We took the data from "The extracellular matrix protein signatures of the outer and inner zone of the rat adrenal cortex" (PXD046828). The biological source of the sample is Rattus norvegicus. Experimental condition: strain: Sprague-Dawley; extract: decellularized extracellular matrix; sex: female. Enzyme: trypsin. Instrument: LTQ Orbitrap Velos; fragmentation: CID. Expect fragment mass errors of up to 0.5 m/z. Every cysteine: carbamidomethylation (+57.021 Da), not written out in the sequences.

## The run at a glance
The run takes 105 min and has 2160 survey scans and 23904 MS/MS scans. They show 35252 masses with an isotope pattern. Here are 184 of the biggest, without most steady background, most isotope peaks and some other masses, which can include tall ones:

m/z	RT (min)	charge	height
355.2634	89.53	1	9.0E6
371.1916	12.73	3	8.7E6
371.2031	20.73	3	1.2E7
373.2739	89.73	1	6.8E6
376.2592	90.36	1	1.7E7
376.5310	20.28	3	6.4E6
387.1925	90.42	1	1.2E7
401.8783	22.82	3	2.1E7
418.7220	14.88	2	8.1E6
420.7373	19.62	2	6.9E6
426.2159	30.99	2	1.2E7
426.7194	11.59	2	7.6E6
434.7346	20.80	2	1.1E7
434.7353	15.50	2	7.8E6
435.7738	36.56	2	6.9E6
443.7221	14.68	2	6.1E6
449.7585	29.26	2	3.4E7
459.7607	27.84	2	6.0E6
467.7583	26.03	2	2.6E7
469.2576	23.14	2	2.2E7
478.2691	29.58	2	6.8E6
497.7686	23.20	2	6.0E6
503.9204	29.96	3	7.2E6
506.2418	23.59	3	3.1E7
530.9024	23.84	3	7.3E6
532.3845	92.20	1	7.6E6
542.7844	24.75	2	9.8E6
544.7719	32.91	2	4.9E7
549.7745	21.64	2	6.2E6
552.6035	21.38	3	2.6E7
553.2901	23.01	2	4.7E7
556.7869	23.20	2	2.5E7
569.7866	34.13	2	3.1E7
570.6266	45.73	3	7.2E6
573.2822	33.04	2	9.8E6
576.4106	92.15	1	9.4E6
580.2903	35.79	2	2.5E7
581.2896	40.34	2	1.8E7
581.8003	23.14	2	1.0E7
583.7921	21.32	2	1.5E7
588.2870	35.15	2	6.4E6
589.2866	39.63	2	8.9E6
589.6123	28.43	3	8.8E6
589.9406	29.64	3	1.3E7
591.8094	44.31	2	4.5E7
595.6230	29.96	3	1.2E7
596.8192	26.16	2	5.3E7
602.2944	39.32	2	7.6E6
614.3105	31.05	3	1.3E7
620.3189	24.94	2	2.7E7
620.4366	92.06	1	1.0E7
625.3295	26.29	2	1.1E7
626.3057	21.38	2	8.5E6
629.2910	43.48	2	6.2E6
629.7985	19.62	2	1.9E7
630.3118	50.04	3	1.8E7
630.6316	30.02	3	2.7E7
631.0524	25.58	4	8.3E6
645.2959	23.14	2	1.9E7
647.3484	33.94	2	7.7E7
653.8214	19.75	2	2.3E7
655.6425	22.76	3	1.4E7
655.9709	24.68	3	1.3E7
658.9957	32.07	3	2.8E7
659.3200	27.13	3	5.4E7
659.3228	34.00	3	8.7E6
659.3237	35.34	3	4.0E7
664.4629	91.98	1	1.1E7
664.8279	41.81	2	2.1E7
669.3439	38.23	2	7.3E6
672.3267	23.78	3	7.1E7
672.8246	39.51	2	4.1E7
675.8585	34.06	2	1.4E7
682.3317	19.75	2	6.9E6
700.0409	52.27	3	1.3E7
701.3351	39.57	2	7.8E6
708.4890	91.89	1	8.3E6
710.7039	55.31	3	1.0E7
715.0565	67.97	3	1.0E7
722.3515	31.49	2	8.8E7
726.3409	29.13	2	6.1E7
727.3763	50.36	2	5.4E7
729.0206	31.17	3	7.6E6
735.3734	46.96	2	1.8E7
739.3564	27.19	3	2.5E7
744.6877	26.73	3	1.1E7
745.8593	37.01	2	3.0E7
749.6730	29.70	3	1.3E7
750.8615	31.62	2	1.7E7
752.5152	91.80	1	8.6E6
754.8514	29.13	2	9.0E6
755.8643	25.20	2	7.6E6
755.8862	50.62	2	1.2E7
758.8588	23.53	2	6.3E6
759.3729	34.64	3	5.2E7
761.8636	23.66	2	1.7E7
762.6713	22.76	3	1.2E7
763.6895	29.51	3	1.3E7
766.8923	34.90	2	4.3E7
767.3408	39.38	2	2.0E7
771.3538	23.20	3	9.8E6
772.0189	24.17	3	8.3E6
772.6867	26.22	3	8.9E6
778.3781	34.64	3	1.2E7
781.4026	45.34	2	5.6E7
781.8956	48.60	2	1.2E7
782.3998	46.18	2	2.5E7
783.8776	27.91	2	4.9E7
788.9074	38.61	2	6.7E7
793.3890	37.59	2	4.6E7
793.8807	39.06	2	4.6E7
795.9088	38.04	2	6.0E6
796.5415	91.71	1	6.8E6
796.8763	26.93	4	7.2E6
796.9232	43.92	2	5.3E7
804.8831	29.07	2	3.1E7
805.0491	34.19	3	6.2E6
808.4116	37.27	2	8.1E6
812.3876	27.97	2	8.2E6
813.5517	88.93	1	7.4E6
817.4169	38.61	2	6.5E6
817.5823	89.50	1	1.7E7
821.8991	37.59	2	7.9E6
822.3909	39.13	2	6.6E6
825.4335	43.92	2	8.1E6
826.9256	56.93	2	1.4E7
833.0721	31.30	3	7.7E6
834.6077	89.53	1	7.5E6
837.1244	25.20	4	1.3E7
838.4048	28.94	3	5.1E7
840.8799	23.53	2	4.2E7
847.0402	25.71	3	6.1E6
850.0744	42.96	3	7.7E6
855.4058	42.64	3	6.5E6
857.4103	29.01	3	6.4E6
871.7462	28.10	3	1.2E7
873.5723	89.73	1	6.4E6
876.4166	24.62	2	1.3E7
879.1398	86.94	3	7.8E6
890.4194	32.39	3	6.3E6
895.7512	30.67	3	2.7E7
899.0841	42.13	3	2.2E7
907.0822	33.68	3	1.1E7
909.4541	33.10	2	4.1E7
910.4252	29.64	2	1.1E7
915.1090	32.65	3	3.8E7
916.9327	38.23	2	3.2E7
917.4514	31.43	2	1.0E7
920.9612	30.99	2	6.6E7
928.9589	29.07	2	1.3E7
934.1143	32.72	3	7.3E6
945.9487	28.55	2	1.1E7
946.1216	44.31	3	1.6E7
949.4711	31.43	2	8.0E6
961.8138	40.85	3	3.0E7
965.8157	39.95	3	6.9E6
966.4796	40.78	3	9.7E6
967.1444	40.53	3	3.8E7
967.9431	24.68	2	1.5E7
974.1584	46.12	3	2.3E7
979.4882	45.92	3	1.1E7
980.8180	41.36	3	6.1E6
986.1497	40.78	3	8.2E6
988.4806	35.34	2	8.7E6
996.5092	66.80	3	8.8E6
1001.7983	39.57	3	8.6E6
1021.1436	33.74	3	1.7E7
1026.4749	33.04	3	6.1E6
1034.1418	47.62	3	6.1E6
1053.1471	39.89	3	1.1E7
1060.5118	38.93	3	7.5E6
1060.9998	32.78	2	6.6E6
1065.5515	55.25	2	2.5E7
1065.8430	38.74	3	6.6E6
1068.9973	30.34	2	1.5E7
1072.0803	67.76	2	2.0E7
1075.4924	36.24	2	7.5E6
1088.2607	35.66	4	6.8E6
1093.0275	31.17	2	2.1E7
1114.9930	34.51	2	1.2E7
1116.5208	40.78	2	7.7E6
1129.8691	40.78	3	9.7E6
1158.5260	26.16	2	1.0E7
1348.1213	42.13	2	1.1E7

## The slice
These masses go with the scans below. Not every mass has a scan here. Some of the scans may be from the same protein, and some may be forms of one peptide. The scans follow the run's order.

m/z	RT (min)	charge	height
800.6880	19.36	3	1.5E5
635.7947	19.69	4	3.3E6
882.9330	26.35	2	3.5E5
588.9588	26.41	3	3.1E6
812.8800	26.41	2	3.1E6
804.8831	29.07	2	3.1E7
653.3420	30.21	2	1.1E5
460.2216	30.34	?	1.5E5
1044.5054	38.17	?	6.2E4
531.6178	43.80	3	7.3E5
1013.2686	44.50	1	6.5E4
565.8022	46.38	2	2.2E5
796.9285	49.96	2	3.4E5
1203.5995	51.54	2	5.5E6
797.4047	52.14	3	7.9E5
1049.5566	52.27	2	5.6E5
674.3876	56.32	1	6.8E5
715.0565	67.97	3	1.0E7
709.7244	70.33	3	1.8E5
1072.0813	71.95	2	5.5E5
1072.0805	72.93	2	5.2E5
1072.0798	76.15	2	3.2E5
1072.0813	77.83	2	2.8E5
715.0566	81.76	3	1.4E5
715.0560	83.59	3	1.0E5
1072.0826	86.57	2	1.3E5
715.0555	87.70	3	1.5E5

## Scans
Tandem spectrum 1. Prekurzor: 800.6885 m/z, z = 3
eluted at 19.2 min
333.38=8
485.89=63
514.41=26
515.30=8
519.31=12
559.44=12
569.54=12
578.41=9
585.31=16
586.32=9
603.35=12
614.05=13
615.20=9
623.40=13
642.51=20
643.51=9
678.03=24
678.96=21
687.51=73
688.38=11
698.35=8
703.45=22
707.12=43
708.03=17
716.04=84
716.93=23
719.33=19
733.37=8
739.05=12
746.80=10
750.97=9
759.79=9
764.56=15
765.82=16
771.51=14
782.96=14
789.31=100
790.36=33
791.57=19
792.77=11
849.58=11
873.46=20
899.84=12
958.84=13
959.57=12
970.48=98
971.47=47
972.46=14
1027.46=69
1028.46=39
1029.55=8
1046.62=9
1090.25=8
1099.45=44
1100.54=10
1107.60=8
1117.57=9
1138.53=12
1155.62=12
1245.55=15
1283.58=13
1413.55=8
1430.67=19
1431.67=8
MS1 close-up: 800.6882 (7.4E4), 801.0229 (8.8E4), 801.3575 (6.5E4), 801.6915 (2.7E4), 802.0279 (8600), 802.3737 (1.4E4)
Marked peaks: nothing assigned
Sequence: no confident match

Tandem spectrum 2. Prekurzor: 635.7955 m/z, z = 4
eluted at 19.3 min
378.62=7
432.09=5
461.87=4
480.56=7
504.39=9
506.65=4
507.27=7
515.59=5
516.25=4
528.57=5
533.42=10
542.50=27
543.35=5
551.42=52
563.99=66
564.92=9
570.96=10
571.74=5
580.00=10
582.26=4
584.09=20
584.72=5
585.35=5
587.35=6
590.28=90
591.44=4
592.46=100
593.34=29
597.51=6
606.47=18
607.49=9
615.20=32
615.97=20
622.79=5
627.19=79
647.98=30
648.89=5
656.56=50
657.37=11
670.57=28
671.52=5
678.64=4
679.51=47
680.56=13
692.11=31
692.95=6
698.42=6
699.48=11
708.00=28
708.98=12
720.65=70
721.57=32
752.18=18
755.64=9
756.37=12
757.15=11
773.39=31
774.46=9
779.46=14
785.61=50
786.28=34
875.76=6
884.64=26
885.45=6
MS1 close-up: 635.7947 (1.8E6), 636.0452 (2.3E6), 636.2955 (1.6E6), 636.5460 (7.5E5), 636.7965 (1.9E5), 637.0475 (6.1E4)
Marked peaks: 563.99 = y11++; 592.46 = y12++ +G; 656.56 = y13++ +Q; 692.11 = y14++ +A; 720.65 = y15++ +G; 504.39 = y16+++ +A; 533.42 = y17+++ +S; 884.64 = y19++ +P[Oxidation]G; 590.28 = y19+++; 785.61 = y25+++; 587.35 = b6; 773.39 = b8 +GE; 551.42 = b12++; 580.00 = b13++ +G; 615.20 = b14++ +A; 679.51 = b15++ +Q; 708.00 = b16++ +G; 570.96 = b13-H2O++; 606.47 = b14-H2O++; 774.46 = b8 13C
Sequence: GETGNKGEP[Oxidation]GSAGAQGPP[Oxidation]GPSGEEGKR (55%); GETGNKGEP[Oxidation]GSAGAQGP[Oxidation]PGPSGEEGKR (15%)
The fragments leave the site open.

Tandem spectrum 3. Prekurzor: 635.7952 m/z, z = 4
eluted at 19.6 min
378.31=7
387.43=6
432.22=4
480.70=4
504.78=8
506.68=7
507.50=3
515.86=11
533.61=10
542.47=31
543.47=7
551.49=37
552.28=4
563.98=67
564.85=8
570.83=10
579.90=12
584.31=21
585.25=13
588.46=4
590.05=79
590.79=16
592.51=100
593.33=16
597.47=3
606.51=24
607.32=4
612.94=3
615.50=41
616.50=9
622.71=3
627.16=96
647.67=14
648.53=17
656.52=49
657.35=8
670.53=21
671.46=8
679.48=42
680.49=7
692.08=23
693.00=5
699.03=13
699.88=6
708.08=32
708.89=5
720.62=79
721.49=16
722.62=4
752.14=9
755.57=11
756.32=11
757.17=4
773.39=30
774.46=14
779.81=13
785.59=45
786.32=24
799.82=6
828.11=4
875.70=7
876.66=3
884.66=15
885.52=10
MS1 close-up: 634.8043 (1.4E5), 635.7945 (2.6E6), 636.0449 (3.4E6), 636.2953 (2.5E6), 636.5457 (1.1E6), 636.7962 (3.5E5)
Marked peaks: 563.98 = y11++; 592.51 = y12++ +G; 656.52 = y13++ +Q; 692.08 = y14++ +A; 720.62 = y15++ +G; 533.61 = y17+++ +SA; 828.11 = y18++ +G; 884.66 = y19++ +P[Oxidation]; 590.05 = y19+++; 785.59 = y25+++; 773.39 = b8; 551.49 = b12++; 579.90 = b13++ +G; 615.50 = b14++ +A; 679.48 = b15++ +Q; 708.08 = b16++ +G; 570.83 = b13-H2O++; 606.51 = b14-H2O++; 670.53 = b15-H2O++; 699.03 = b16-H2O++; 774.46 = b8 13C
Sequence: GETGNKGEP[Oxidation]GSAGAQGPP[Oxidation]GPSGEEGKR (60%); GETGNKGEP[Oxidation]GSAGAQGPPGP[Oxidation]SGEEGKR (5%); GETGNKGEP[Oxidation]GSAGAQGP[Oxidation]PGPSGEEGKR (5%)
The fragments leave the site open.

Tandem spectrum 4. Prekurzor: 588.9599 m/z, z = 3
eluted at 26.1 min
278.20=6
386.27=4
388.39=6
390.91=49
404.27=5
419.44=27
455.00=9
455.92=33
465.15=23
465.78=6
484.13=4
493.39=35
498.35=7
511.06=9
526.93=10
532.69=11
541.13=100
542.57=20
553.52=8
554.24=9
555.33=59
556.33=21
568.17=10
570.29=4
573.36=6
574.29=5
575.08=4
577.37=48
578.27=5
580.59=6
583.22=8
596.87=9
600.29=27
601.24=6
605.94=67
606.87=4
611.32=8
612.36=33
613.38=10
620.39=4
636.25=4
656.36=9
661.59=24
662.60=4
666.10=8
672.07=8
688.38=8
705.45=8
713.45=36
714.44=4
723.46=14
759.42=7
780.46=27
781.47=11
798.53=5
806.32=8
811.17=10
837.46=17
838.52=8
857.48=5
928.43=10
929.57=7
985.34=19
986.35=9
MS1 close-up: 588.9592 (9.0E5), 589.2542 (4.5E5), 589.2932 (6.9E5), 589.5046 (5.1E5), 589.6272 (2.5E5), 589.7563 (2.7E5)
Marked peaks: 555.33 = y5; 278.20 = y5++; 612.36 = y6 +G; 780.46 = y8 +PA; 390.91 = y8++; 837.46 = y9 +G; 419.44 = y9++; 455.00 = y10++ +A; 498.35 = y11++ +S; 526.93 = y12++ +G; 600.29 = b6; 713.45 = b7 +P[Oxidation]; 857.48 = b9 +GS; 928.43 = b10 +A; 465.15 = b10++; 985.34 = b11 +G; 493.39 = b11++; 577.37 = b13++ +PA; 605.94 = b14++ +G; 455.92 = b10-H2O++; 596.87 = b14-H2O++; 556.33 = y5 13C; 601.24 = b6 13C; 613.38 = y6 13C; 714.44 = b7 13C; 781.47 = y8 13C; 838.52 = y9 13C; 929.57 = b10 13C; 986.35 = b11 13C
Sequence: RGSP[Oxidation]GEP[Oxidation]GSAGPAGPP[Oxidation]GLR (70%); RGSP[Oxidation]GEP[Oxidation]GSAGPAGP[Oxidation]PGLR (5%)
The fragments leave the site open.

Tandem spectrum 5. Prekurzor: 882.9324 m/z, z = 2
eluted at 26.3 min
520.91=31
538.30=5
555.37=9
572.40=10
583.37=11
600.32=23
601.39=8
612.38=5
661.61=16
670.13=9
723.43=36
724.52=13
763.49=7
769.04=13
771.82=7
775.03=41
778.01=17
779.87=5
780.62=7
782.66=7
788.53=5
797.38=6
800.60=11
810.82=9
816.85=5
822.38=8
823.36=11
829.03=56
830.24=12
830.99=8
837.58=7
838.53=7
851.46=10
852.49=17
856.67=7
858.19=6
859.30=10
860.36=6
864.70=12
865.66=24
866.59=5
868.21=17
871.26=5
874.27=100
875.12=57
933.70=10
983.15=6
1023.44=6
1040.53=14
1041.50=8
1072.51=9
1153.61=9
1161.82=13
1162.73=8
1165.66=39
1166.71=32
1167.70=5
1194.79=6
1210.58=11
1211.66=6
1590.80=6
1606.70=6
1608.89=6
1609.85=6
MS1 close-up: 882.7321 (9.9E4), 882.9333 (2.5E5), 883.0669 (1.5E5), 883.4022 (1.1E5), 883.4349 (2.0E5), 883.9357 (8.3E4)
Marked peaks: 555.37 = y5; 612.38 = y6 +G; 780.62 = y8 +PA; 837.58 = y9 +G; 1165.66 = y13; 1608.89 = y18; 600.32 = b6; 1153.61 = b13; 1210.58 = b14 +G; 538.30 = y5-NH3; 763.49 = y8-NH3; 572.40 = a6; 583.37 = b6-NH3 or y13++; 874.27 = parent-H2O++; 601.39 = b6 13C; 1166.71 = y13 13C; 1211.66 = b14 13C; 1609.85 = y18 13C
Sequence: RGSP[Oxidation]GEP[Oxidation]GSAGPAGPP[Oxidation]GLR (35%)

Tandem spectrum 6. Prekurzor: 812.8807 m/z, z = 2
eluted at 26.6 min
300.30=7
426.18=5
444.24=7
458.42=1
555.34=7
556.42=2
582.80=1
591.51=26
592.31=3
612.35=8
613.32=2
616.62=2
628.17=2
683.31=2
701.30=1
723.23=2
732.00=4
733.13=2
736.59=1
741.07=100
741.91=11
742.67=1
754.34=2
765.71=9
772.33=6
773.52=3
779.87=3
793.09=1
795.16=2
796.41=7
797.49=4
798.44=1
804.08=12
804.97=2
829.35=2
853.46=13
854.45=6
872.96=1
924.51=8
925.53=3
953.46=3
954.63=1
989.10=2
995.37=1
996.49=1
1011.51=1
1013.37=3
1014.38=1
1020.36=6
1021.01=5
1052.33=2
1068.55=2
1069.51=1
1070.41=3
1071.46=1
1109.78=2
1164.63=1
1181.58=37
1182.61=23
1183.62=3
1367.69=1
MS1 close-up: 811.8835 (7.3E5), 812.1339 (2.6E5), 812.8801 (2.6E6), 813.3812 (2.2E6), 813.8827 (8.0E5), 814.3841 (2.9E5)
Marked peaks: 555.34 = y5; 612.35 = y6 +G; 796.41 = y8 +P[Oxidation]A; 853.46 = y9 +G; 924.51 = y10 +A; 1181.58 = y13 +P[Oxidation]GS; 591.51 = y13++; 741.07 = y16++ +P[Oxidation]GE; 444.24 = b5; 772.33 = b9; 829.35 = b10 +G; 1013.37 = b12 +P[Oxidation]A; 1070.41 = b13 +G; 732.00 = y16-H2O++; 426.18 = b5-H2O; 804.08 = parent-H2O++; 556.42 = y5 13C; 613.32 = y6 13C; 773.52 = b9 13C; 797.49 = y8 13C; 854.45 = y9 13C; 925.53 = y10 13C; 1014.38 = b12 13C; 1071.46 = b13 13C; 1182.61 = y13 13C
Sequence: GSP[Oxidation]GEP[Oxidation]GSAGP[Oxidation]AGPP[Oxidation]GLR (65%); GSP[Oxidation]GEP[Oxidation]GSAGP[Oxidation]AGP[Oxidation]PGLR (5%)
The fragments leave the site open.

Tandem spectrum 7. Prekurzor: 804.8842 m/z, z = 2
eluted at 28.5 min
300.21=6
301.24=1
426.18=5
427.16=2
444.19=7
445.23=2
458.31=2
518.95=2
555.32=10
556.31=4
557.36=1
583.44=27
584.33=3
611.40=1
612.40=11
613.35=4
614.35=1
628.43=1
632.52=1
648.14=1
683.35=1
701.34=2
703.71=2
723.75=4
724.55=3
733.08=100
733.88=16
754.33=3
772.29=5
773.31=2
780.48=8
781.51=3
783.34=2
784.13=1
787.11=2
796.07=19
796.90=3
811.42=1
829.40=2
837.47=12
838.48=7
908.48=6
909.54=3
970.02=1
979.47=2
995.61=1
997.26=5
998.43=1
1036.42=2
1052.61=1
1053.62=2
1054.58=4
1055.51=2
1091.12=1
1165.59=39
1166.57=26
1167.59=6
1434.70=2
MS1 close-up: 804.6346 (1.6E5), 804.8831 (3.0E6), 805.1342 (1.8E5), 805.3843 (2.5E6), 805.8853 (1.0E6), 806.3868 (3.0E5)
Marked peaks: 458.31 = y4; 555.32 = y5 +P; 612.40 = y6 +G; 780.48 = y8 +PA; 837.47 = y9 +G; 908.48 = y10 +A; 1165.59 = y13 +P[Oxidation]GS; 583.44 = y13++; 733.08 = y16++ +P[Oxidation]GE; 444.19 = b5; 772.29 = b9; 1054.58 = b13; 1434.70 = b17; 426.18 = b5-H2O; 754.33 = b9-H2O; 796.07 = parent-H2O++; 427.16 = b5-H2O 13C; 445.23 = b5 13C; 556.31 = y5 13C; 613.35 = y6 13C; 773.31 = b9 13C; 781.51 = y8 13C; 838.48 = y9 13C; 909.54 = y10 13C; 1055.51 = b13 13C; 1166.57 = y13 13C
Sequence: GSP[Oxidation]GEP[Oxidation]GSAGPAGPP[Oxidation]GLR (70%)

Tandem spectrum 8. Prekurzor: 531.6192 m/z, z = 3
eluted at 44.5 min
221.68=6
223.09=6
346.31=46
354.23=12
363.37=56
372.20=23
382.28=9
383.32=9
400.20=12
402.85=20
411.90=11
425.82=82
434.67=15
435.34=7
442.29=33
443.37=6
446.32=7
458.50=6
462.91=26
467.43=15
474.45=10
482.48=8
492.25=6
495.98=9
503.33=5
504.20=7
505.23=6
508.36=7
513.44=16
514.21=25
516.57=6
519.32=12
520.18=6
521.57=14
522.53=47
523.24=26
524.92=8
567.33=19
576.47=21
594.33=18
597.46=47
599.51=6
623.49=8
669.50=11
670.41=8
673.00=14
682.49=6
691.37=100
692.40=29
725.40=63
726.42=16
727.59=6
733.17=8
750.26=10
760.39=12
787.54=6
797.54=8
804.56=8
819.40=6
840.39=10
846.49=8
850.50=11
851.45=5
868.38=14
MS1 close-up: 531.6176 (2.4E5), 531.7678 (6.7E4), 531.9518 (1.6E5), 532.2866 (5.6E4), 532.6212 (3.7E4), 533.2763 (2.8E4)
Marked peaks: 442.29 = y4; 221.68 = y4++; 725.40 = y7 +P[Oxidation]GL; 363.37 = y7++; 462.91 = y10++ +AGA; 597.46 = y13++ +P[Oxidation]GV; 682.49 = y15++ +GL; 400.20 = b5; 669.50 = b8 +P[Oxidation]GV; 797.54 = b10 +AG; 868.38 = b11 +A; 434.67 = b11++; 576.47 = b14++ +P[Oxidation]GL; 594.33 = y6-H2O; 382.28 = b5-H2O; 425.82 = b11-H2O++; 567.33 = b14-H2O++; 372.20 = a5; 443.37 = y4 13C; 726.42 = y7 13C
Sequence: GATGLP[Oxidation]GVAGAP[Oxidation]GLP[Oxidation]GPR (35%)

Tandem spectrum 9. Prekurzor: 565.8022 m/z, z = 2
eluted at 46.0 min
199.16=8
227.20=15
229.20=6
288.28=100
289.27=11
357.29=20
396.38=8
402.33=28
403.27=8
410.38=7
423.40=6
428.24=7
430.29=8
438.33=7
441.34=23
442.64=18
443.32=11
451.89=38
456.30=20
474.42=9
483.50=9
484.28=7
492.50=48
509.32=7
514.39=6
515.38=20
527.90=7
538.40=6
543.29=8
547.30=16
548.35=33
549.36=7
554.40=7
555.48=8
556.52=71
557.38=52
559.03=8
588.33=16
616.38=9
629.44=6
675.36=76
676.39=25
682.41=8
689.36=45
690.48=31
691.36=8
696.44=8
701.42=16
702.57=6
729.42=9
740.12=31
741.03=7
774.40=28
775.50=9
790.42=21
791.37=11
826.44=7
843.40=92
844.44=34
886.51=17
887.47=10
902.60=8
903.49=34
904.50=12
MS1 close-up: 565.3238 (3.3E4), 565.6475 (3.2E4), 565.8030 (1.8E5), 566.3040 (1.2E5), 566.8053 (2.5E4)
Marked peaks: 288.28 = y2 +LR; 402.33 = y3 +N; 515.38 = y4 +I; 675.36 = y5 +C; 774.40 = y6 +V; 902.60 = y7 +Q; 451.89 = y7++; 509.32 = y8++ +D; 229.20 = b2 +LD; 357.29 = b3 +Q; 456.30 = b4 +V; 616.38 = b5 +C; 729.42 = b6 +I; 843.40 = b7 +N; 438.33 = b4-H2O; 826.44 = b7-NH3; 428.24 = a4; 588.33 = a5; 701.42 = a6; 556.52 = parent-H2O++; 403.27 = y3 13C; 676.39 = y5 13C; 775.50 = y6 13C; 844.44 = b7 13C
Sequence: LDQVCINLR (99%)

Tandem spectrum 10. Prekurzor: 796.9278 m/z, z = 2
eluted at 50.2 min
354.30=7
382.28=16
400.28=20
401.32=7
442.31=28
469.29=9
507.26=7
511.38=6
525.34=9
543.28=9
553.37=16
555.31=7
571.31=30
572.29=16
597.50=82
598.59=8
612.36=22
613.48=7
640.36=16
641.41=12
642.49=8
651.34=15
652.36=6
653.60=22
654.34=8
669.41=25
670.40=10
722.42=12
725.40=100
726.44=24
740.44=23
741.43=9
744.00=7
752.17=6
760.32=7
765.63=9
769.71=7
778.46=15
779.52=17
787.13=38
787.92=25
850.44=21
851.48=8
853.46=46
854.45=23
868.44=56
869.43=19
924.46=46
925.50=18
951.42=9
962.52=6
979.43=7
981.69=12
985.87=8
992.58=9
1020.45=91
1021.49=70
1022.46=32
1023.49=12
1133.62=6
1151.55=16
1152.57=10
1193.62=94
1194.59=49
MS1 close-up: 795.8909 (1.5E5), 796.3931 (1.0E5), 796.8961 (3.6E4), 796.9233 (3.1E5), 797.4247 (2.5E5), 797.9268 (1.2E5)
Marked peaks: 442.31 = y4; 555.31 = y5 +L; 612.36 = y6 +G; 725.40 = y7 +P[Oxidation]; 853.46 = y9 +GA; 924.46 = y10 +A; 1193.62 = y13 +P[Oxidation]GV; 597.50 = y13++; 400.28 = b5; 669.41 = b8 +P[Oxidation]GV; 740.44 = b9 +A; 868.44 = b11 +GA; 1151.55 = b14 +P[Oxidation]GL; 778.46 = y8-H2O; 382.28 = b5-H2O; 651.34 = b8-H2O; 722.42 = b9-H2O; 850.44 = b11-H2O; 1020.45 = b13-H2O; 1133.62 = b14-H2O; 401.32 = b5 13C; 613.48 = y6 13C; 670.40 = b8 13C; 726.44 = y7 13C; 741.43 = b9 13C; 851.48 = b11-H2O 13C; 854.45 = y9 13C; 869.43 = b11 13C; 925.50 = y10 13C; 1021.49 = b13-H2O 13C; 1152.57 = b14 13C; 1194.59 = y13 13C
Sequence: GATGLP[Oxidation]GVAGAP[Oxidation]GLP[Oxidation]GPR (70%)

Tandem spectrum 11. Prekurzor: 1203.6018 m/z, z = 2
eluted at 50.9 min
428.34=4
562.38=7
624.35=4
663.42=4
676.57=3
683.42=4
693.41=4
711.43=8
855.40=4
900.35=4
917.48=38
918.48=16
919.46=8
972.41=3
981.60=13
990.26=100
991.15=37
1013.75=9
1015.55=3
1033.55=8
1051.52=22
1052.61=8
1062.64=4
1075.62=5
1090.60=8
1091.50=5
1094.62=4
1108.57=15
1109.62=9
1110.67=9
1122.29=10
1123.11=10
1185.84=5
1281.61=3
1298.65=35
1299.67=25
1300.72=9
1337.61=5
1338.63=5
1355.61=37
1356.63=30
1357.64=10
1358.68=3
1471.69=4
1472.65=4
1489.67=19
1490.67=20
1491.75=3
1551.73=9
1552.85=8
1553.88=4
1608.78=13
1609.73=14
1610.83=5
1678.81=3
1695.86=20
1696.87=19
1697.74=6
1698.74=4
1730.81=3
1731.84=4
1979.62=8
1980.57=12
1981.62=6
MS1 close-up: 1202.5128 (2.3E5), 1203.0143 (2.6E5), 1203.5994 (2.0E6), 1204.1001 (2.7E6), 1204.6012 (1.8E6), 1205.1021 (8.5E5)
Marked peaks: nothing assigned
Sequence: none found

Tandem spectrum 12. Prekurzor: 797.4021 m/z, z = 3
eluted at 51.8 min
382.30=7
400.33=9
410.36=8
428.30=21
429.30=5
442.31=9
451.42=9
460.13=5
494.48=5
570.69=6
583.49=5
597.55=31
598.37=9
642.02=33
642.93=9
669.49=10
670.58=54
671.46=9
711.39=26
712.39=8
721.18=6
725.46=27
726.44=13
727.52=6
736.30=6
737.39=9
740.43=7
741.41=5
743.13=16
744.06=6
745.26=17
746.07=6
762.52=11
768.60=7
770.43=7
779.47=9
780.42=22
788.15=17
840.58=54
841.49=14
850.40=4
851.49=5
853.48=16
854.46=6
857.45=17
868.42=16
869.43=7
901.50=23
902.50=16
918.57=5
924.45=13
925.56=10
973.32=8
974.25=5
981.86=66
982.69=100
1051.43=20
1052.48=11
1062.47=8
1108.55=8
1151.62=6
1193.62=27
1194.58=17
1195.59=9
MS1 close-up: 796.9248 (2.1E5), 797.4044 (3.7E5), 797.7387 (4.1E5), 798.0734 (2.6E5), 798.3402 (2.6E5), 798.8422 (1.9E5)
Marked peaks: 901.50 = y10; 451.42 = y10++; 642.02 = y14++; 670.58 = y15++ +G; 768.60 = y17++ +PV; 840.58 = y19++ +SG; 981.86 = y22++ +P[Oxidation]GL; 428.30 = b5; 711.39 = b8 +P[Oxidation]GL; 1051.43 = b12; 1108.55 = b13 +G; 745.26 = b17++; 780.42 = b9-H2O; 924.45 = a11; 788.15 = y18-H2O++ or y9; 429.30 = b5 13C; 712.39 = b8 13C; 902.50 = y10 13C; 1052.48 = b12 13C
Sequence: GEAGLP[Oxidation]GLSGPVGPP[Oxidation]GNP[Oxidation]GANGLTGAK (35%)

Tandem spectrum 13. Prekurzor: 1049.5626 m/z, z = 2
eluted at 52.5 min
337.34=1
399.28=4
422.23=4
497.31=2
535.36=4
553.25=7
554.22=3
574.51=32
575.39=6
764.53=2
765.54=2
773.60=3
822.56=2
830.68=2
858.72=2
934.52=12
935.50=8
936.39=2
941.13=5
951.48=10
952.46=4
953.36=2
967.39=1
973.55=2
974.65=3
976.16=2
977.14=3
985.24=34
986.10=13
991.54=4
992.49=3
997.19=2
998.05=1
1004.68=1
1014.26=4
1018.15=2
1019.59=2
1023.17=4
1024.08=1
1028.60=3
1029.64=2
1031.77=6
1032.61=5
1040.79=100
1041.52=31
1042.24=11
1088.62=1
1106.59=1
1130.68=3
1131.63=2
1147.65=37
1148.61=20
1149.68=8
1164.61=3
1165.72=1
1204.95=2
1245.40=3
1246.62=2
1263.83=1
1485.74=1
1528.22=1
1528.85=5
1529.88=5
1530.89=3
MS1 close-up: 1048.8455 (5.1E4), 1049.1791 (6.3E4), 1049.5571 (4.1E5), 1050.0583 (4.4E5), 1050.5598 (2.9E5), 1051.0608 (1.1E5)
Marked peaks: 497.31 = y5; 934.52 = y10; 1147.65 = y12 +GR; 574.51 = y12++; 773.60 = y16++; 985.24 = y21++; 553.25 = b6; 951.48 = b10; 1164.61 = b12 +GR; 1130.68 = y12-NH3; 1528.85 = y16-NH3; 976.16 = y21-H2O++; 422.23 = b5-H2O; 535.36 = b6-H2O; 1040.79 = parent-H2O++; 1041.52 = parent-NH3++; 935.50 = y10 13C; 952.46 = b10 13C; 1131.63 = y12-NH3 13C; 1148.61 = y12 13C; 1165.72 = b12 13C; 1529.88 = y16-NH3 13C
Sequence: EGPVGLP[Oxidation]GIDGRP[Oxidation]GPIGPAGPR (40%)

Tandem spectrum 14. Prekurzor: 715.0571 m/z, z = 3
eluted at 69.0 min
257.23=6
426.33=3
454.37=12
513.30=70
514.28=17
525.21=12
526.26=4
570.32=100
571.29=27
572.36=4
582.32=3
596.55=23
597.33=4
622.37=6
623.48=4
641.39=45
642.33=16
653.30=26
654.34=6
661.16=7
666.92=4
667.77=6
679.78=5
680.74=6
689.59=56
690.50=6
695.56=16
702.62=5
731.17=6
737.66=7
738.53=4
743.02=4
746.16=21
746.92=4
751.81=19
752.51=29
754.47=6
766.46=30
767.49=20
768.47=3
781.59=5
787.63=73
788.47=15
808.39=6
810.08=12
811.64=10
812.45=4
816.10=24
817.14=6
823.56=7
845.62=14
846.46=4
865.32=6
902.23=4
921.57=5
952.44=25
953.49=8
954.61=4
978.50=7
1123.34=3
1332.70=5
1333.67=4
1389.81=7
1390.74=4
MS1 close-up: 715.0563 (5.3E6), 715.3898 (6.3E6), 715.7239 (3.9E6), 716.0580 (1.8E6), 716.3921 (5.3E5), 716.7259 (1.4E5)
Marked peaks: 513.30 = y5; 257.23 = y5++; 570.32 = y6 +G; 641.39 = y7 +A; 754.47 = y8 +I; 811.64 = y9 +G; 596.55 = y13++; 661.16 = y14++ +E; 689.59 = y15++ +G; 746.16 = y16++ +L; 781.59 = y17++ +A; 810.08 = y18++ +G; 845.62 = y19++ +A; 902.23 = y20++ +I; 454.37 = b5; 525.21 = b6 +A; 582.32 = b7 +G; 653.30 = b8 +A; 766.46 = b9 +L; 823.56 = b10 +G; 952.44 = b11 +E; 1332.70 = b15; 666.92 = b15++; 1389.81 = b16 +G; 695.56 = b16++; 751.81 = b17++ +I; 787.63 = b18++ +A; 816.10 = b19++ +G; 743.02 = b17-H2O++; 426.33 = a5; 514.28 = y5 13C; 526.26 = b6 13C; 571.29 = y6 13C; 642.33 = y7 13C; 654.34 = b8 13C; 812.45 = y9 13C; 953.49 = b11 13C; 1333.67 = b15 13C; 1390.74 = b16 13C
Sequence: GLP[Oxidation]GIAGALGEP[Oxidation]GPLGIAGPP[Oxidation]GAR (65%)

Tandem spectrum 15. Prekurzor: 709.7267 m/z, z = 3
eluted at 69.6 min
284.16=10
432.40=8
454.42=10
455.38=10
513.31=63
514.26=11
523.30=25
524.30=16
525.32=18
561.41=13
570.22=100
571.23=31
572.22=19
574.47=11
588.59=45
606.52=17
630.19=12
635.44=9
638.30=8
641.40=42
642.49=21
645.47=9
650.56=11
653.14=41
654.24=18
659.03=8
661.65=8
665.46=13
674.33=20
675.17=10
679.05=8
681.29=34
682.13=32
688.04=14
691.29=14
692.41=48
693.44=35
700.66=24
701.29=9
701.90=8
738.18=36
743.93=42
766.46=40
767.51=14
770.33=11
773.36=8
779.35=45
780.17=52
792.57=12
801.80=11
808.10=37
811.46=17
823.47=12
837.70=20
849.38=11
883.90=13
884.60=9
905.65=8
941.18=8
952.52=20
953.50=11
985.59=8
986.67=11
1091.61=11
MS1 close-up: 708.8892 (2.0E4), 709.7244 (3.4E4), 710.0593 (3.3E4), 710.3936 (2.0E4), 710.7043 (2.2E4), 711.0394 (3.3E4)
Marked peaks: 513.31 = y5; 570.22 = y6 +G; 641.40 = y7 +A; 811.46 = y9 +GI; 588.59 = y13++; 653.14 = y14++ +E; 681.29 = y15++ +G; 738.18 = y16++ +L; 773.36 = y17++ +A; 801.80 = y18++ +G; 837.70 = y19++ +A; 284.16 = b3 +GLP[Oxidation]; 525.32 = b6 +GIA; 766.46 = b9 +GAL; 823.47 = b10 +G; 952.52 = b11 +E; 659.03 = b15++; 743.93 = b17++ +GI; 779.35 = b18++ +A; 808.10 = b19++ +G; 635.44 = b8-H2O; 514.26 = y5 13C; 571.23 = y6 13C; 642.49 = y7 13C; 767.51 = b9 13C; 953.50 = b11 13C
Sequence: GLP[Oxidation]GIAGALGEPGPLGIAGPP[Oxidation]GAR (70%)

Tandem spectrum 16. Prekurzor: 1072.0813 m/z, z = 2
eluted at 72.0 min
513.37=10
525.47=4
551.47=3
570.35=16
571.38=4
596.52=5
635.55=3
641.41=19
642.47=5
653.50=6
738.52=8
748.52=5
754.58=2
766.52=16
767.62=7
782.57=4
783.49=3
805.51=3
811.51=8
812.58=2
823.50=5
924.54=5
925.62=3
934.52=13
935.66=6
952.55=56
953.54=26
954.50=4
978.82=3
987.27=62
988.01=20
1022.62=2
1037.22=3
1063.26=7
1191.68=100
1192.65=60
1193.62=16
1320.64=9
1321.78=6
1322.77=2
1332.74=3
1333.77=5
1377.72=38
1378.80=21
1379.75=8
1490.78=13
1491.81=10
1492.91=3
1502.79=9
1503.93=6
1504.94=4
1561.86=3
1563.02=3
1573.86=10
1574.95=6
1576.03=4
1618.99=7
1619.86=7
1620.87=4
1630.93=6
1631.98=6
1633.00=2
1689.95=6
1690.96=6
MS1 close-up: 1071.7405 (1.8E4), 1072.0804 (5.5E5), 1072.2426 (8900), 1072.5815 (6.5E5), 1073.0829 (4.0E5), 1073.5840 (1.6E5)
Marked peaks: 513.37 = y5; 570.35 = y6 +G; 641.41 = y7 +A; 754.58 = y8 +I; 811.51 = y9 +G; 1191.68 = y13; 596.52 = y13++; 1320.64 = y14 +E; 1377.72 = y15 +G; 1490.78 = y16 +L; 1561.86 = y17 +A; 1618.99 = y18 +G; 1689.95 = y19 +A; 987.27 = y22++ +P[Oxidation]GI; 525.47 = b6; 653.50 = b8 +GA; 766.52 = b9 +L; 823.50 = b10 +G; 952.55 = b11 +E; 1332.74 = b15; 1502.79 = b17 +GI; 1573.86 = b18 +A; 1630.93 = b19 +G; 748.52 = b9-H2O; 805.51 = b10-H2O; 934.52 = b11-H2O; 738.52 = a9; 1063.26 = parent-H2O++; 571.38 = y6 13C; 642.47 = y7 13C; 767.62 = b9 13C; 812.58 = y9 13C; 935.66 = b11-H2O 13C; 953.54 = b11 13C; 1192.65 = y13 13C; 1321.78 = y14 13C; 1378.80 = y15 13C; 1491.81 = y16 13C; 1503.93 = b17 13C; 1563.02 = y17 13C; 1574.95 = b18 13C; 1619.86 = y18 13C; 1631.98 = b19 13C; 1690.96 = y19 13C
Sequence: GLP[Oxidation]GIAGALGEP[Oxidation]GPLGIAGPP[Oxidation]GAR (60%); GLP[Oxidation]GIAGALGEPGP[Oxidation]LGIAGPP[Oxidation]GAR (10%)
The fragments leave the site open.

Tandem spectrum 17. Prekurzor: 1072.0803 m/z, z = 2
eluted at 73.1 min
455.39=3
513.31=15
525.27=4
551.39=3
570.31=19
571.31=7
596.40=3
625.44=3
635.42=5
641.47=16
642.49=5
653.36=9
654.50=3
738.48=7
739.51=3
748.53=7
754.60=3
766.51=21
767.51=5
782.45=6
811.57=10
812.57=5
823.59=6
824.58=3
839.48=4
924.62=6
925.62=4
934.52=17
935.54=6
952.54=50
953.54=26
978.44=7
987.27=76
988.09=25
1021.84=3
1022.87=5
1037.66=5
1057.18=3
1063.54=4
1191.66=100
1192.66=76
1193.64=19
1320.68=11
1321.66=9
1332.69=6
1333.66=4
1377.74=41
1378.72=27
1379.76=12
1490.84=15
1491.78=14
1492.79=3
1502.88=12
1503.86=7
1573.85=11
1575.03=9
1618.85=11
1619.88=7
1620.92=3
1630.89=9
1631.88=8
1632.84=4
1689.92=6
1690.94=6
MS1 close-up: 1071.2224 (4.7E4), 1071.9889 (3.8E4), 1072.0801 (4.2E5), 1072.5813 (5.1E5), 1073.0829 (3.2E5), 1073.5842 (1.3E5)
Marked peaks: 513.31 = y5; 570.31 = y6 +G; 641.47 = y7 +A; 754.60 = y8 +I; 811.57 = y9 +G; 1191.66 = y13; 596.40 = y13++; 1320.68 = y14 +E; 1377.74 = y15 +G; 1490.84 = y16 +L; 1618.85 = y18 +GA; 1689.92 = y19 +A; 987.27 = y22++ +P[Oxidation]GI; 525.27 = b6; 653.36 = b8 +GA; 766.51 = b9 +L; 823.59 = b10 +G; 952.54 = b11 +E; 1332.69 = b15; 1502.88 = b17 +GI; 1573.85 = b18 +A; 1630.89 = b19 +G; 635.42 = b8-H2O; 748.53 = b9-H2O; 934.52 = b11-H2O; 625.44 = a8; 738.48 = a9; 1037.66 = a12; 571.31 = y6 13C; 642.49 = y7 13C; 654.50 = b8 13C; 767.51 = b9 13C; 812.57 = y9 13C; 824.58 = b10 13C; 953.54 = b11 13C; 1192.66 = y13 13C; 1321.66 = y14 13C; 1333.66 = b15 13C; 1378.72 = y15 13C; 1491.78 = y16 13C; 1503.86 = b17 13C; 1575.03 = b18 13C; 1619.88 = y18 13C; 1631.88 = b19 13C; 1690.94 = y19 13C
Sequence: GLP[Oxidation]GIAGALGEP[Oxidation]GPLGIAGPP[Oxidation]GAR (60%); GLP[Oxidation]GIAGALGEPGP[Oxidation]LGIAGPP[Oxidation]GAR (10%)
The fragments leave the site open.

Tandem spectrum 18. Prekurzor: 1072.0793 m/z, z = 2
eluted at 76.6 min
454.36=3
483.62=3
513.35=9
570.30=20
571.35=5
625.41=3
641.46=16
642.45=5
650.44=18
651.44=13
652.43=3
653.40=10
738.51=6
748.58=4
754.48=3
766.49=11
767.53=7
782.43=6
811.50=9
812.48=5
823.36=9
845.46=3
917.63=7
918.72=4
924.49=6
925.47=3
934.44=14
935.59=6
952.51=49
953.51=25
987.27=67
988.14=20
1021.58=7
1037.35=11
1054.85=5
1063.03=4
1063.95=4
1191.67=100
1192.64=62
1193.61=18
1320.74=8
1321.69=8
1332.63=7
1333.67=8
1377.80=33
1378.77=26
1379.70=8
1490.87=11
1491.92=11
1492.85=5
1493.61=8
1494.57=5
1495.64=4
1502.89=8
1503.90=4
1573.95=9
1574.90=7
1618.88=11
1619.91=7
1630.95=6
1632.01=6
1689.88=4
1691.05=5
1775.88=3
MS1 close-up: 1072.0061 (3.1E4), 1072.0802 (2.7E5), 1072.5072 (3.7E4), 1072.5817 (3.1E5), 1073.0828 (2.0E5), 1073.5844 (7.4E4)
Marked peaks: 513.35 = y5; 570.30 = y6 +G; 641.46 = y7 +A; 754.48 = y8 +I; 811.50 = y9 +G; 1021.58 = y11 +PL; 1191.67 = y13 +P[Oxidation]G; 1320.74 = y14 +E; 1377.80 = y15 +G; 1490.87 = y16 +L; 1618.88 = y18 +GA; 1689.88 = y19 +A; 845.46 = y19++; 987.27 = y22++ +P[Oxidation]GI; 454.36 = b5; 653.40 = b8 +AGA; 766.49 = b9 +L; 823.36 = b10 +G; 952.51 = b11 +E; 1332.63 = b15; 1502.89 = b17 +GI; 1573.95 = b18 +A; 1630.95 = b19 +G; 748.58 = b9-H2O; 934.44 = b11-H2O; 625.41 = a8; 738.51 = a9; 1063.03 = parent-H2O++; 571.35 = y6 13C; 642.45 = y7 13C; 767.53 = b9 13C; 812.48 = y9 13C; 935.59 = b11-H2O 13C; 953.51 = b11 13C; 1192.64 = y13 13C; 1321.69 = y14 13C; 1378.77 = y15 13C; 1491.92 = y16 13C; 1503.90 = b17 13C; 1574.90 = b18 13C; 1619.91 = y18 13C; 1632.01 = b19 13C
Sequence: GLP[Oxidation]GIAGALGEP[Oxidation]GPLGIAGPP[Oxidation]GAR (70%)

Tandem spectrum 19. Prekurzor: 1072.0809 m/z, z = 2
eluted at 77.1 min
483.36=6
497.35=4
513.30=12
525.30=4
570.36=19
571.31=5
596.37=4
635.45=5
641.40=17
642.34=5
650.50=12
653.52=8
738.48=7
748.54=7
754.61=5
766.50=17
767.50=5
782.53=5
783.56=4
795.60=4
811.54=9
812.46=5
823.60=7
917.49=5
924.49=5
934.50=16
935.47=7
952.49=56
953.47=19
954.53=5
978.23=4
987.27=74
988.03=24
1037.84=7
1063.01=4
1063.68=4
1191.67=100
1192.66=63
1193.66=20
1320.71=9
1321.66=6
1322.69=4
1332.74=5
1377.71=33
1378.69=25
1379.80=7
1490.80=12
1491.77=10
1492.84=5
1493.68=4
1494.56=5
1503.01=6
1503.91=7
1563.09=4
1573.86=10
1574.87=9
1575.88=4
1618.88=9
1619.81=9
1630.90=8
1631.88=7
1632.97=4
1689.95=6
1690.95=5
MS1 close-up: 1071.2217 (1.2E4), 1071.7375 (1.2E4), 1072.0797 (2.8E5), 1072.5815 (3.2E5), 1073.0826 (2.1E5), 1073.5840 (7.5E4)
Marked peaks: 513.30 = y5; 570.36 = y6 +G; 641.40 = y7 +A; 811.54 = y9 +GI; 1191.67 = y13; 596.37 = y13++; 1320.71 = y14 +E; 1377.71 = y15 +G; 1490.80 = y16 +L; 1618.88 = y18 +GA; 1689.95 = y19 +A; 987.27 = y22++ +P[Oxidation]GI; 525.30 = b6; 653.52 = b8 +GA; 766.50 = b9 +L; 823.60 = b10 +G; 952.49 = b11 +E; 1332.74 = b15; 1573.86 = b18 +GIA; 1630.90 = b19 +G; 635.45 = b8-H2O; 748.54 = b9-H2O; 934.50 = b11-H2O; 497.35 = a6; 738.48 = a9; 795.60 = a10; 571.31 = y6 13C; 642.34 = y7 13C; 767.50 = b9 13C; 812.46 = y9 13C; 953.47 = b11 13C; 1192.66 = y13 13C; 1321.66 = y14 13C; 1378.69 = y15 13C; 1491.77 = y16 13C; 1574.87 = b18 13C; 1619.81 = y18 13C; 1631.88 = b19 13C; 1690.95 = y19 13C
Sequence: GLP[Oxidation]GIAGALGEP[Oxidation]GPLGIAGPP[Oxidation]GAR (55%); GLP[Oxidation]GIAGALGEPGP[Oxidation]LGIAGPP[Oxidation]GAR (15%)
The fragments leave the site open.

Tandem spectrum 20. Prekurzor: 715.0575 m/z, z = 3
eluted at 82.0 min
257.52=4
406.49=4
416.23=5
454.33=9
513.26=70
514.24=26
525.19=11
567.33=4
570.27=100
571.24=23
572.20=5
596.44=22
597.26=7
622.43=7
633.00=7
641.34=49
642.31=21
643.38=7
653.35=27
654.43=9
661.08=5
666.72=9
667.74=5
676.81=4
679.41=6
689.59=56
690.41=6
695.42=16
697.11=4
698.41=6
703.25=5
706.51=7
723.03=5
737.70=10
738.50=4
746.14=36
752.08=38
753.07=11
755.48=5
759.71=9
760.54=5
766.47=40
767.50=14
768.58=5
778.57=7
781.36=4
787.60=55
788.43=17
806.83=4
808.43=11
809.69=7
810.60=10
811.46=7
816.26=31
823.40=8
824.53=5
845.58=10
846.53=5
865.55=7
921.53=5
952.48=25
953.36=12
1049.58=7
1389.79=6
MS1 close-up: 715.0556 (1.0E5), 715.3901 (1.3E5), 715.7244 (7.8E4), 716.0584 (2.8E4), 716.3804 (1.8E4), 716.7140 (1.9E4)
Marked peaks: 416.23 = y4; 513.26 = y5 +P; 570.27 = y6 +G; 641.34 = y7 +A; 596.44 = y13++; 661.08 = y14++ +E; 689.59 = y15++ +G; 746.14 = y16++ +L; 781.36 = y17++ +A; 845.58 = y19++ +AG; 454.33 = b5; 525.19 = b6 +A; 653.35 = b8 +GA; 766.47 = b9 +L; 823.40 = b10 +G; 952.48 = b11 +E; 666.72 = b15++; 1389.79 = b16 +G; 695.42 = b16++; 752.08 = b17++ +I; 787.60 = b18++ +A; 816.26 = b19++ +G; 778.57 = b18-H2O++; 514.24 = y5 13C; 571.24 = y6 13C; 642.31 = y7 13C; 654.43 = b8 13C; 767.50 = b9 13C; 824.53 = b10 13C; 953.36 = b11 13C
Sequence: GLP[Oxidation]GIAGALGEP[Oxidation]GPLGIAGPP[Oxidation]GAR (65%); GLP[Oxidation]GIAGALGEPGP[Oxidation]LGIAGPP[Oxidation]GAR (5%)
The fragments leave the site open.

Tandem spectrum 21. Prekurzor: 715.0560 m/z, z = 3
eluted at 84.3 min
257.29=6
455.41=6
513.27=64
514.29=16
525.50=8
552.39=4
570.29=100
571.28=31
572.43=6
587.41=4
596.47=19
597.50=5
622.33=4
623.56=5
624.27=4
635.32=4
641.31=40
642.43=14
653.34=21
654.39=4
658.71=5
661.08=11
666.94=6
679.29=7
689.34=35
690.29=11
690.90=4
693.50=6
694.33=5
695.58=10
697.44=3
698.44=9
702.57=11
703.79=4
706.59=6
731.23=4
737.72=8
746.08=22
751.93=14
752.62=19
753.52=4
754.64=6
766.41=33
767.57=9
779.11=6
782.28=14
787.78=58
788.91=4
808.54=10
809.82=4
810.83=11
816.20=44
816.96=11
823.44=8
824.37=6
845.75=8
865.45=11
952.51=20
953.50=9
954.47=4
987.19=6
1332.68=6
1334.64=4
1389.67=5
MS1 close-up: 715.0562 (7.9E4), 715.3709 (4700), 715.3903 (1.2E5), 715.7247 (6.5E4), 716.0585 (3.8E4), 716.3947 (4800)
Marked peaks: 513.27 = y5; 257.29 = y5++; 570.29 = y6 +G; 641.31 = y7 +A; 596.47 = y13++; 661.08 = y14++ +E; 689.34 = y15++ +G; 746.08 = y16++ +L; 987.19 = y22++; 653.34 = b8; 766.41 = b9 +L; 823.44 = b10 +G; 952.51 = b11 +E; 1332.68 = b15; 666.94 = b15++; 1389.67 = b16 +G; 695.58 = b16++; 751.93 = b17++ +I; 787.78 = b18++ +A; 816.20 = b19++ +G; 624.27 = y7-NH3; 635.32 = b8-H2O; 514.29 = y5 13C; 571.28 = y6 13C; 642.43 = y7 13C; 654.39 = b8 13C; 767.57 = b9 13C; 953.50 = b11 13C
Sequence: GLP[Oxidation]GIAGALGEP[Oxidation]GPLGIAGPP[Oxidation]GAR (65%)

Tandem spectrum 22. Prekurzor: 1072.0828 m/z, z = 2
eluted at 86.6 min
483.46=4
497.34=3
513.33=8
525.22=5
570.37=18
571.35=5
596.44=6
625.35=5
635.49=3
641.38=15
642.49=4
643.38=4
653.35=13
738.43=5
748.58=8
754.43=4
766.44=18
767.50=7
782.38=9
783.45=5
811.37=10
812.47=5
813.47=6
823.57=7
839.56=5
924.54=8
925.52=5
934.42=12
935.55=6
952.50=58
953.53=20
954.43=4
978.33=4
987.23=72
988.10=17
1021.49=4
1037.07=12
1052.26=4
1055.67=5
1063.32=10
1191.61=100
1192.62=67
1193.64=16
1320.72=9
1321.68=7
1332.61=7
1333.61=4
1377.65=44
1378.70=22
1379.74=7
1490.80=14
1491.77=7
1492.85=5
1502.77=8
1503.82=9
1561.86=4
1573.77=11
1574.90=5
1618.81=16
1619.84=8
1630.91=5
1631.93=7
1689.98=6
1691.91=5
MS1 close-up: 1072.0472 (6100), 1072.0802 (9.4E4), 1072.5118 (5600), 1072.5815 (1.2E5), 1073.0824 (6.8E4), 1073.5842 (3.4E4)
Marked peaks: 513.33 = y5; 570.37 = y6 +G; 641.38 = y7 +A; 754.43 = y8 +I; 811.37 = y9 +G; 1021.49 = y11 +PL; 1191.61 = y13 +P[Oxidation]G; 596.44 = y13++; 1320.72 = y14 +E; 1377.65 = y15 +G; 1490.80 = y16 +L; 1561.86 = y17 +A; 1618.81 = y18 +G; 1689.98 = y19 +A; 987.23 = y22++ +P[Oxidation]GI; 525.22 = b6; 653.35 = b8 +GA; 766.44 = b9 +L; 823.57 = b10 +G; 952.50 = b11 +E; 1332.61 = b15; 1502.77 = b17 +GI; 1573.77 = b18 +A; 1630.91 = b19 +G; 934.42 = b11-H2O; 497.34 = a6; 625.35 = a8; 738.43 = a9; 1063.32 = parent-H2O++; 571.35 = y6 13C; 642.49 = y7 13C; 767.50 = b9 13C; 812.47 = y9 13C; 935.55 = b11-H2O 13C; 953.53 = b11 13C; 1192.62 = y13 13C; 1321.68 = y14 13C; 1333.61 = b15 13C; 1378.70 = y15 13C; 1491.77 = y16 13C; 1503.82 = b17 13C; 1574.90 = b18 13C; 1619.84 = y18 13C
Sequence: GLP[Oxidation]GIAGALGEP[Oxidation]GPLGIAGPP[Oxidation]GAR (65%)

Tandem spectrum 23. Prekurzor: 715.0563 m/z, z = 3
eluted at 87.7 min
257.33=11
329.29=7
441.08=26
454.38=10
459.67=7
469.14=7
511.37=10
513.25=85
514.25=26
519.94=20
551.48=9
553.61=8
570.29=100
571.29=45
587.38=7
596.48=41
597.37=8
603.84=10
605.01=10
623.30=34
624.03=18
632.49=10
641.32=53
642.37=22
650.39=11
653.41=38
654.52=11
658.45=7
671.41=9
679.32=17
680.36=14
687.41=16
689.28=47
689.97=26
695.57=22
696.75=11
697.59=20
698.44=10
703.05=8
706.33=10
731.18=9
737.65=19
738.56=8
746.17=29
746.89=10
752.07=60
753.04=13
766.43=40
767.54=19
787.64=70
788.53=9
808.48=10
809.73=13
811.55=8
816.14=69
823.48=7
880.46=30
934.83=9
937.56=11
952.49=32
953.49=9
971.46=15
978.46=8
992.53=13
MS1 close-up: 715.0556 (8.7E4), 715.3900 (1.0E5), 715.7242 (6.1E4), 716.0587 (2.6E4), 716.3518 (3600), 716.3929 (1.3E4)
Marked peaks: 513.25 = y5; 257.33 = y5++; 570.29 = y6 +G; 641.32 = y7 +A; 811.55 = y9 +GI; 511.37 = y11++ +PL; 596.48 = y13++ +P[Oxidation]G; 689.28 = y15++ +GE; 746.17 = y16++ +L; 653.41 = b8; 766.43 = b9 +L; 823.48 = b10 +G; 952.49 = b11 +E; 695.57 = b16++; 752.07 = b17++ +I; 787.64 = b18++ +A; 816.14 = b19++ +G; 623.30 = y7-H2O; 587.38 = y13-H2O++; 514.25 = y5 13C; 571.29 = y6 13C; 642.37 = y7 13C; 654.52 = b8 13C; 767.54 = b9 13C; 953.49 = b11 13C
Sequence: GLP[Oxidation]GIAGALGEP[Oxidation]GPLGIAGPP[Oxidation]GAR (35%)

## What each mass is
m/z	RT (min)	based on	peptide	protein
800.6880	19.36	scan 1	unknown	-
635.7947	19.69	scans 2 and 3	GETGNKGEP[Oxidation]GSAGAQGPP[Oxidation]GPSGEEGKR (uncertain)	Col1a2, if the peptide is right
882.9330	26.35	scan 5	RGSP[Oxidation]GEP[Oxidation]GSAGPAGPP[Oxidation]GLR (only a guess)	Col1a2, if the peptide is right
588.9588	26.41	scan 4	RGSP[Oxidation]GEP[Oxidation]GSAGPAGPP[Oxidation]GLR (uncertain)	Col1a2, if the peptide is right
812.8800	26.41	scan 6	GSP[Oxidation]GEP[Oxidation]GSAGP[Oxidation]AGPP[Oxidation]GLR (uncertain)	Col1a2, if the peptide is right
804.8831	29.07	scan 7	GSP[Oxidation]GEP[Oxidation]GSAGPAGPP[Oxidation]GLR (uncertain)	Col1a2, if the peptide is right
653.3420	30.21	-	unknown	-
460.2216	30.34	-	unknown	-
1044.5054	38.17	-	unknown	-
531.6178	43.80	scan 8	GATGLP[Oxidation]GVAGAP[Oxidation]GLP[Oxidation]GPR (only a guess)	Col1a2, if the peptide is right
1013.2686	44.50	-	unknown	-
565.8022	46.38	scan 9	LDQVCINLR	Efemp1
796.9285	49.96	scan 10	GATGLP[Oxidation]GVAGAP[Oxidation]GLP[Oxidation]GPR (uncertain)	Col1a2, if the peptide is right
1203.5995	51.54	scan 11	unknown	-
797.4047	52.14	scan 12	GEAGLP[Oxidation]GLSGPVGPP[Oxidation]GNP[Oxidation]GANGLTGAK (only a guess)	Col1a2, if the peptide is right
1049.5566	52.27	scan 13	EGPVGLP[Oxidation]GIDGRP[Oxidation]GPIGPAGPR (only a guess)	Col1a2, if the peptide is right
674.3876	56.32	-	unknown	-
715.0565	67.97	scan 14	GLP[Oxidation]GIAGALGEP[Oxidation]GPLGIAGPP[Oxidation]GAR (uncertain)	a variant or close relative of Col1a2, if the peptide is right
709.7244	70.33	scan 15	GLP[Oxidation]GIAGALGEPGPLGIAGPP[Oxidation]GAR (uncertain)	a variant or close relative of Col1a2, if the peptide is right
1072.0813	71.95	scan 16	GLP[Oxidation]GIAGALGEP[Oxidation]GPLGIAGPP[Oxidation]GAR (uncertain)	a variant or close relative of Col1a2, if the peptide is right
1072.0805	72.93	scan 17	GLP[Oxidation]GIAGALGEP[Oxidation]GPLGIAGPP[Oxidation]GAR (uncertain)	a variant or close relative of Col1a2, if the peptide is right
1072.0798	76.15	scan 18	GLP[Oxidation]GIAGALGEP[Oxidation]GPLGIAGPP[Oxidation]GAR (uncertain)	a variant or close relative of Col1a2, if the peptide is right
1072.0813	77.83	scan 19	GLP[Oxidation]GIAGALGEP[Oxidation]GPLGIAGPP[Oxidation]GAR (uncertain)	a variant or close relative of Col1a2, if the peptide is right
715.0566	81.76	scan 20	GLP[Oxidation]GIAGALGEP[Oxidation]GPLGIAGPP[Oxidation]GAR (uncertain)	a variant or close relative of Col1a2, if the peptide is right
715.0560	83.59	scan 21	GLP[Oxidation]GIAGALGEP[Oxidation]GPLGIAGPP[Oxidation]GAR (uncertain)	a variant or close relative of Col1a2, if the peptide is right
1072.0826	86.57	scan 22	GLP[Oxidation]GIAGALGEP[Oxidation]GPLGIAGPP[Oxidation]GAR (uncertain)	a variant or close relative of Col1a2, if the peptide is right
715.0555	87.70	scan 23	GLP[Oxidation]GIAGALGEP[Oxidation]GPLGIAGPP[Oxidation]GAR (only a guess)	a variant or close relative of Col1a2, if the peptide is right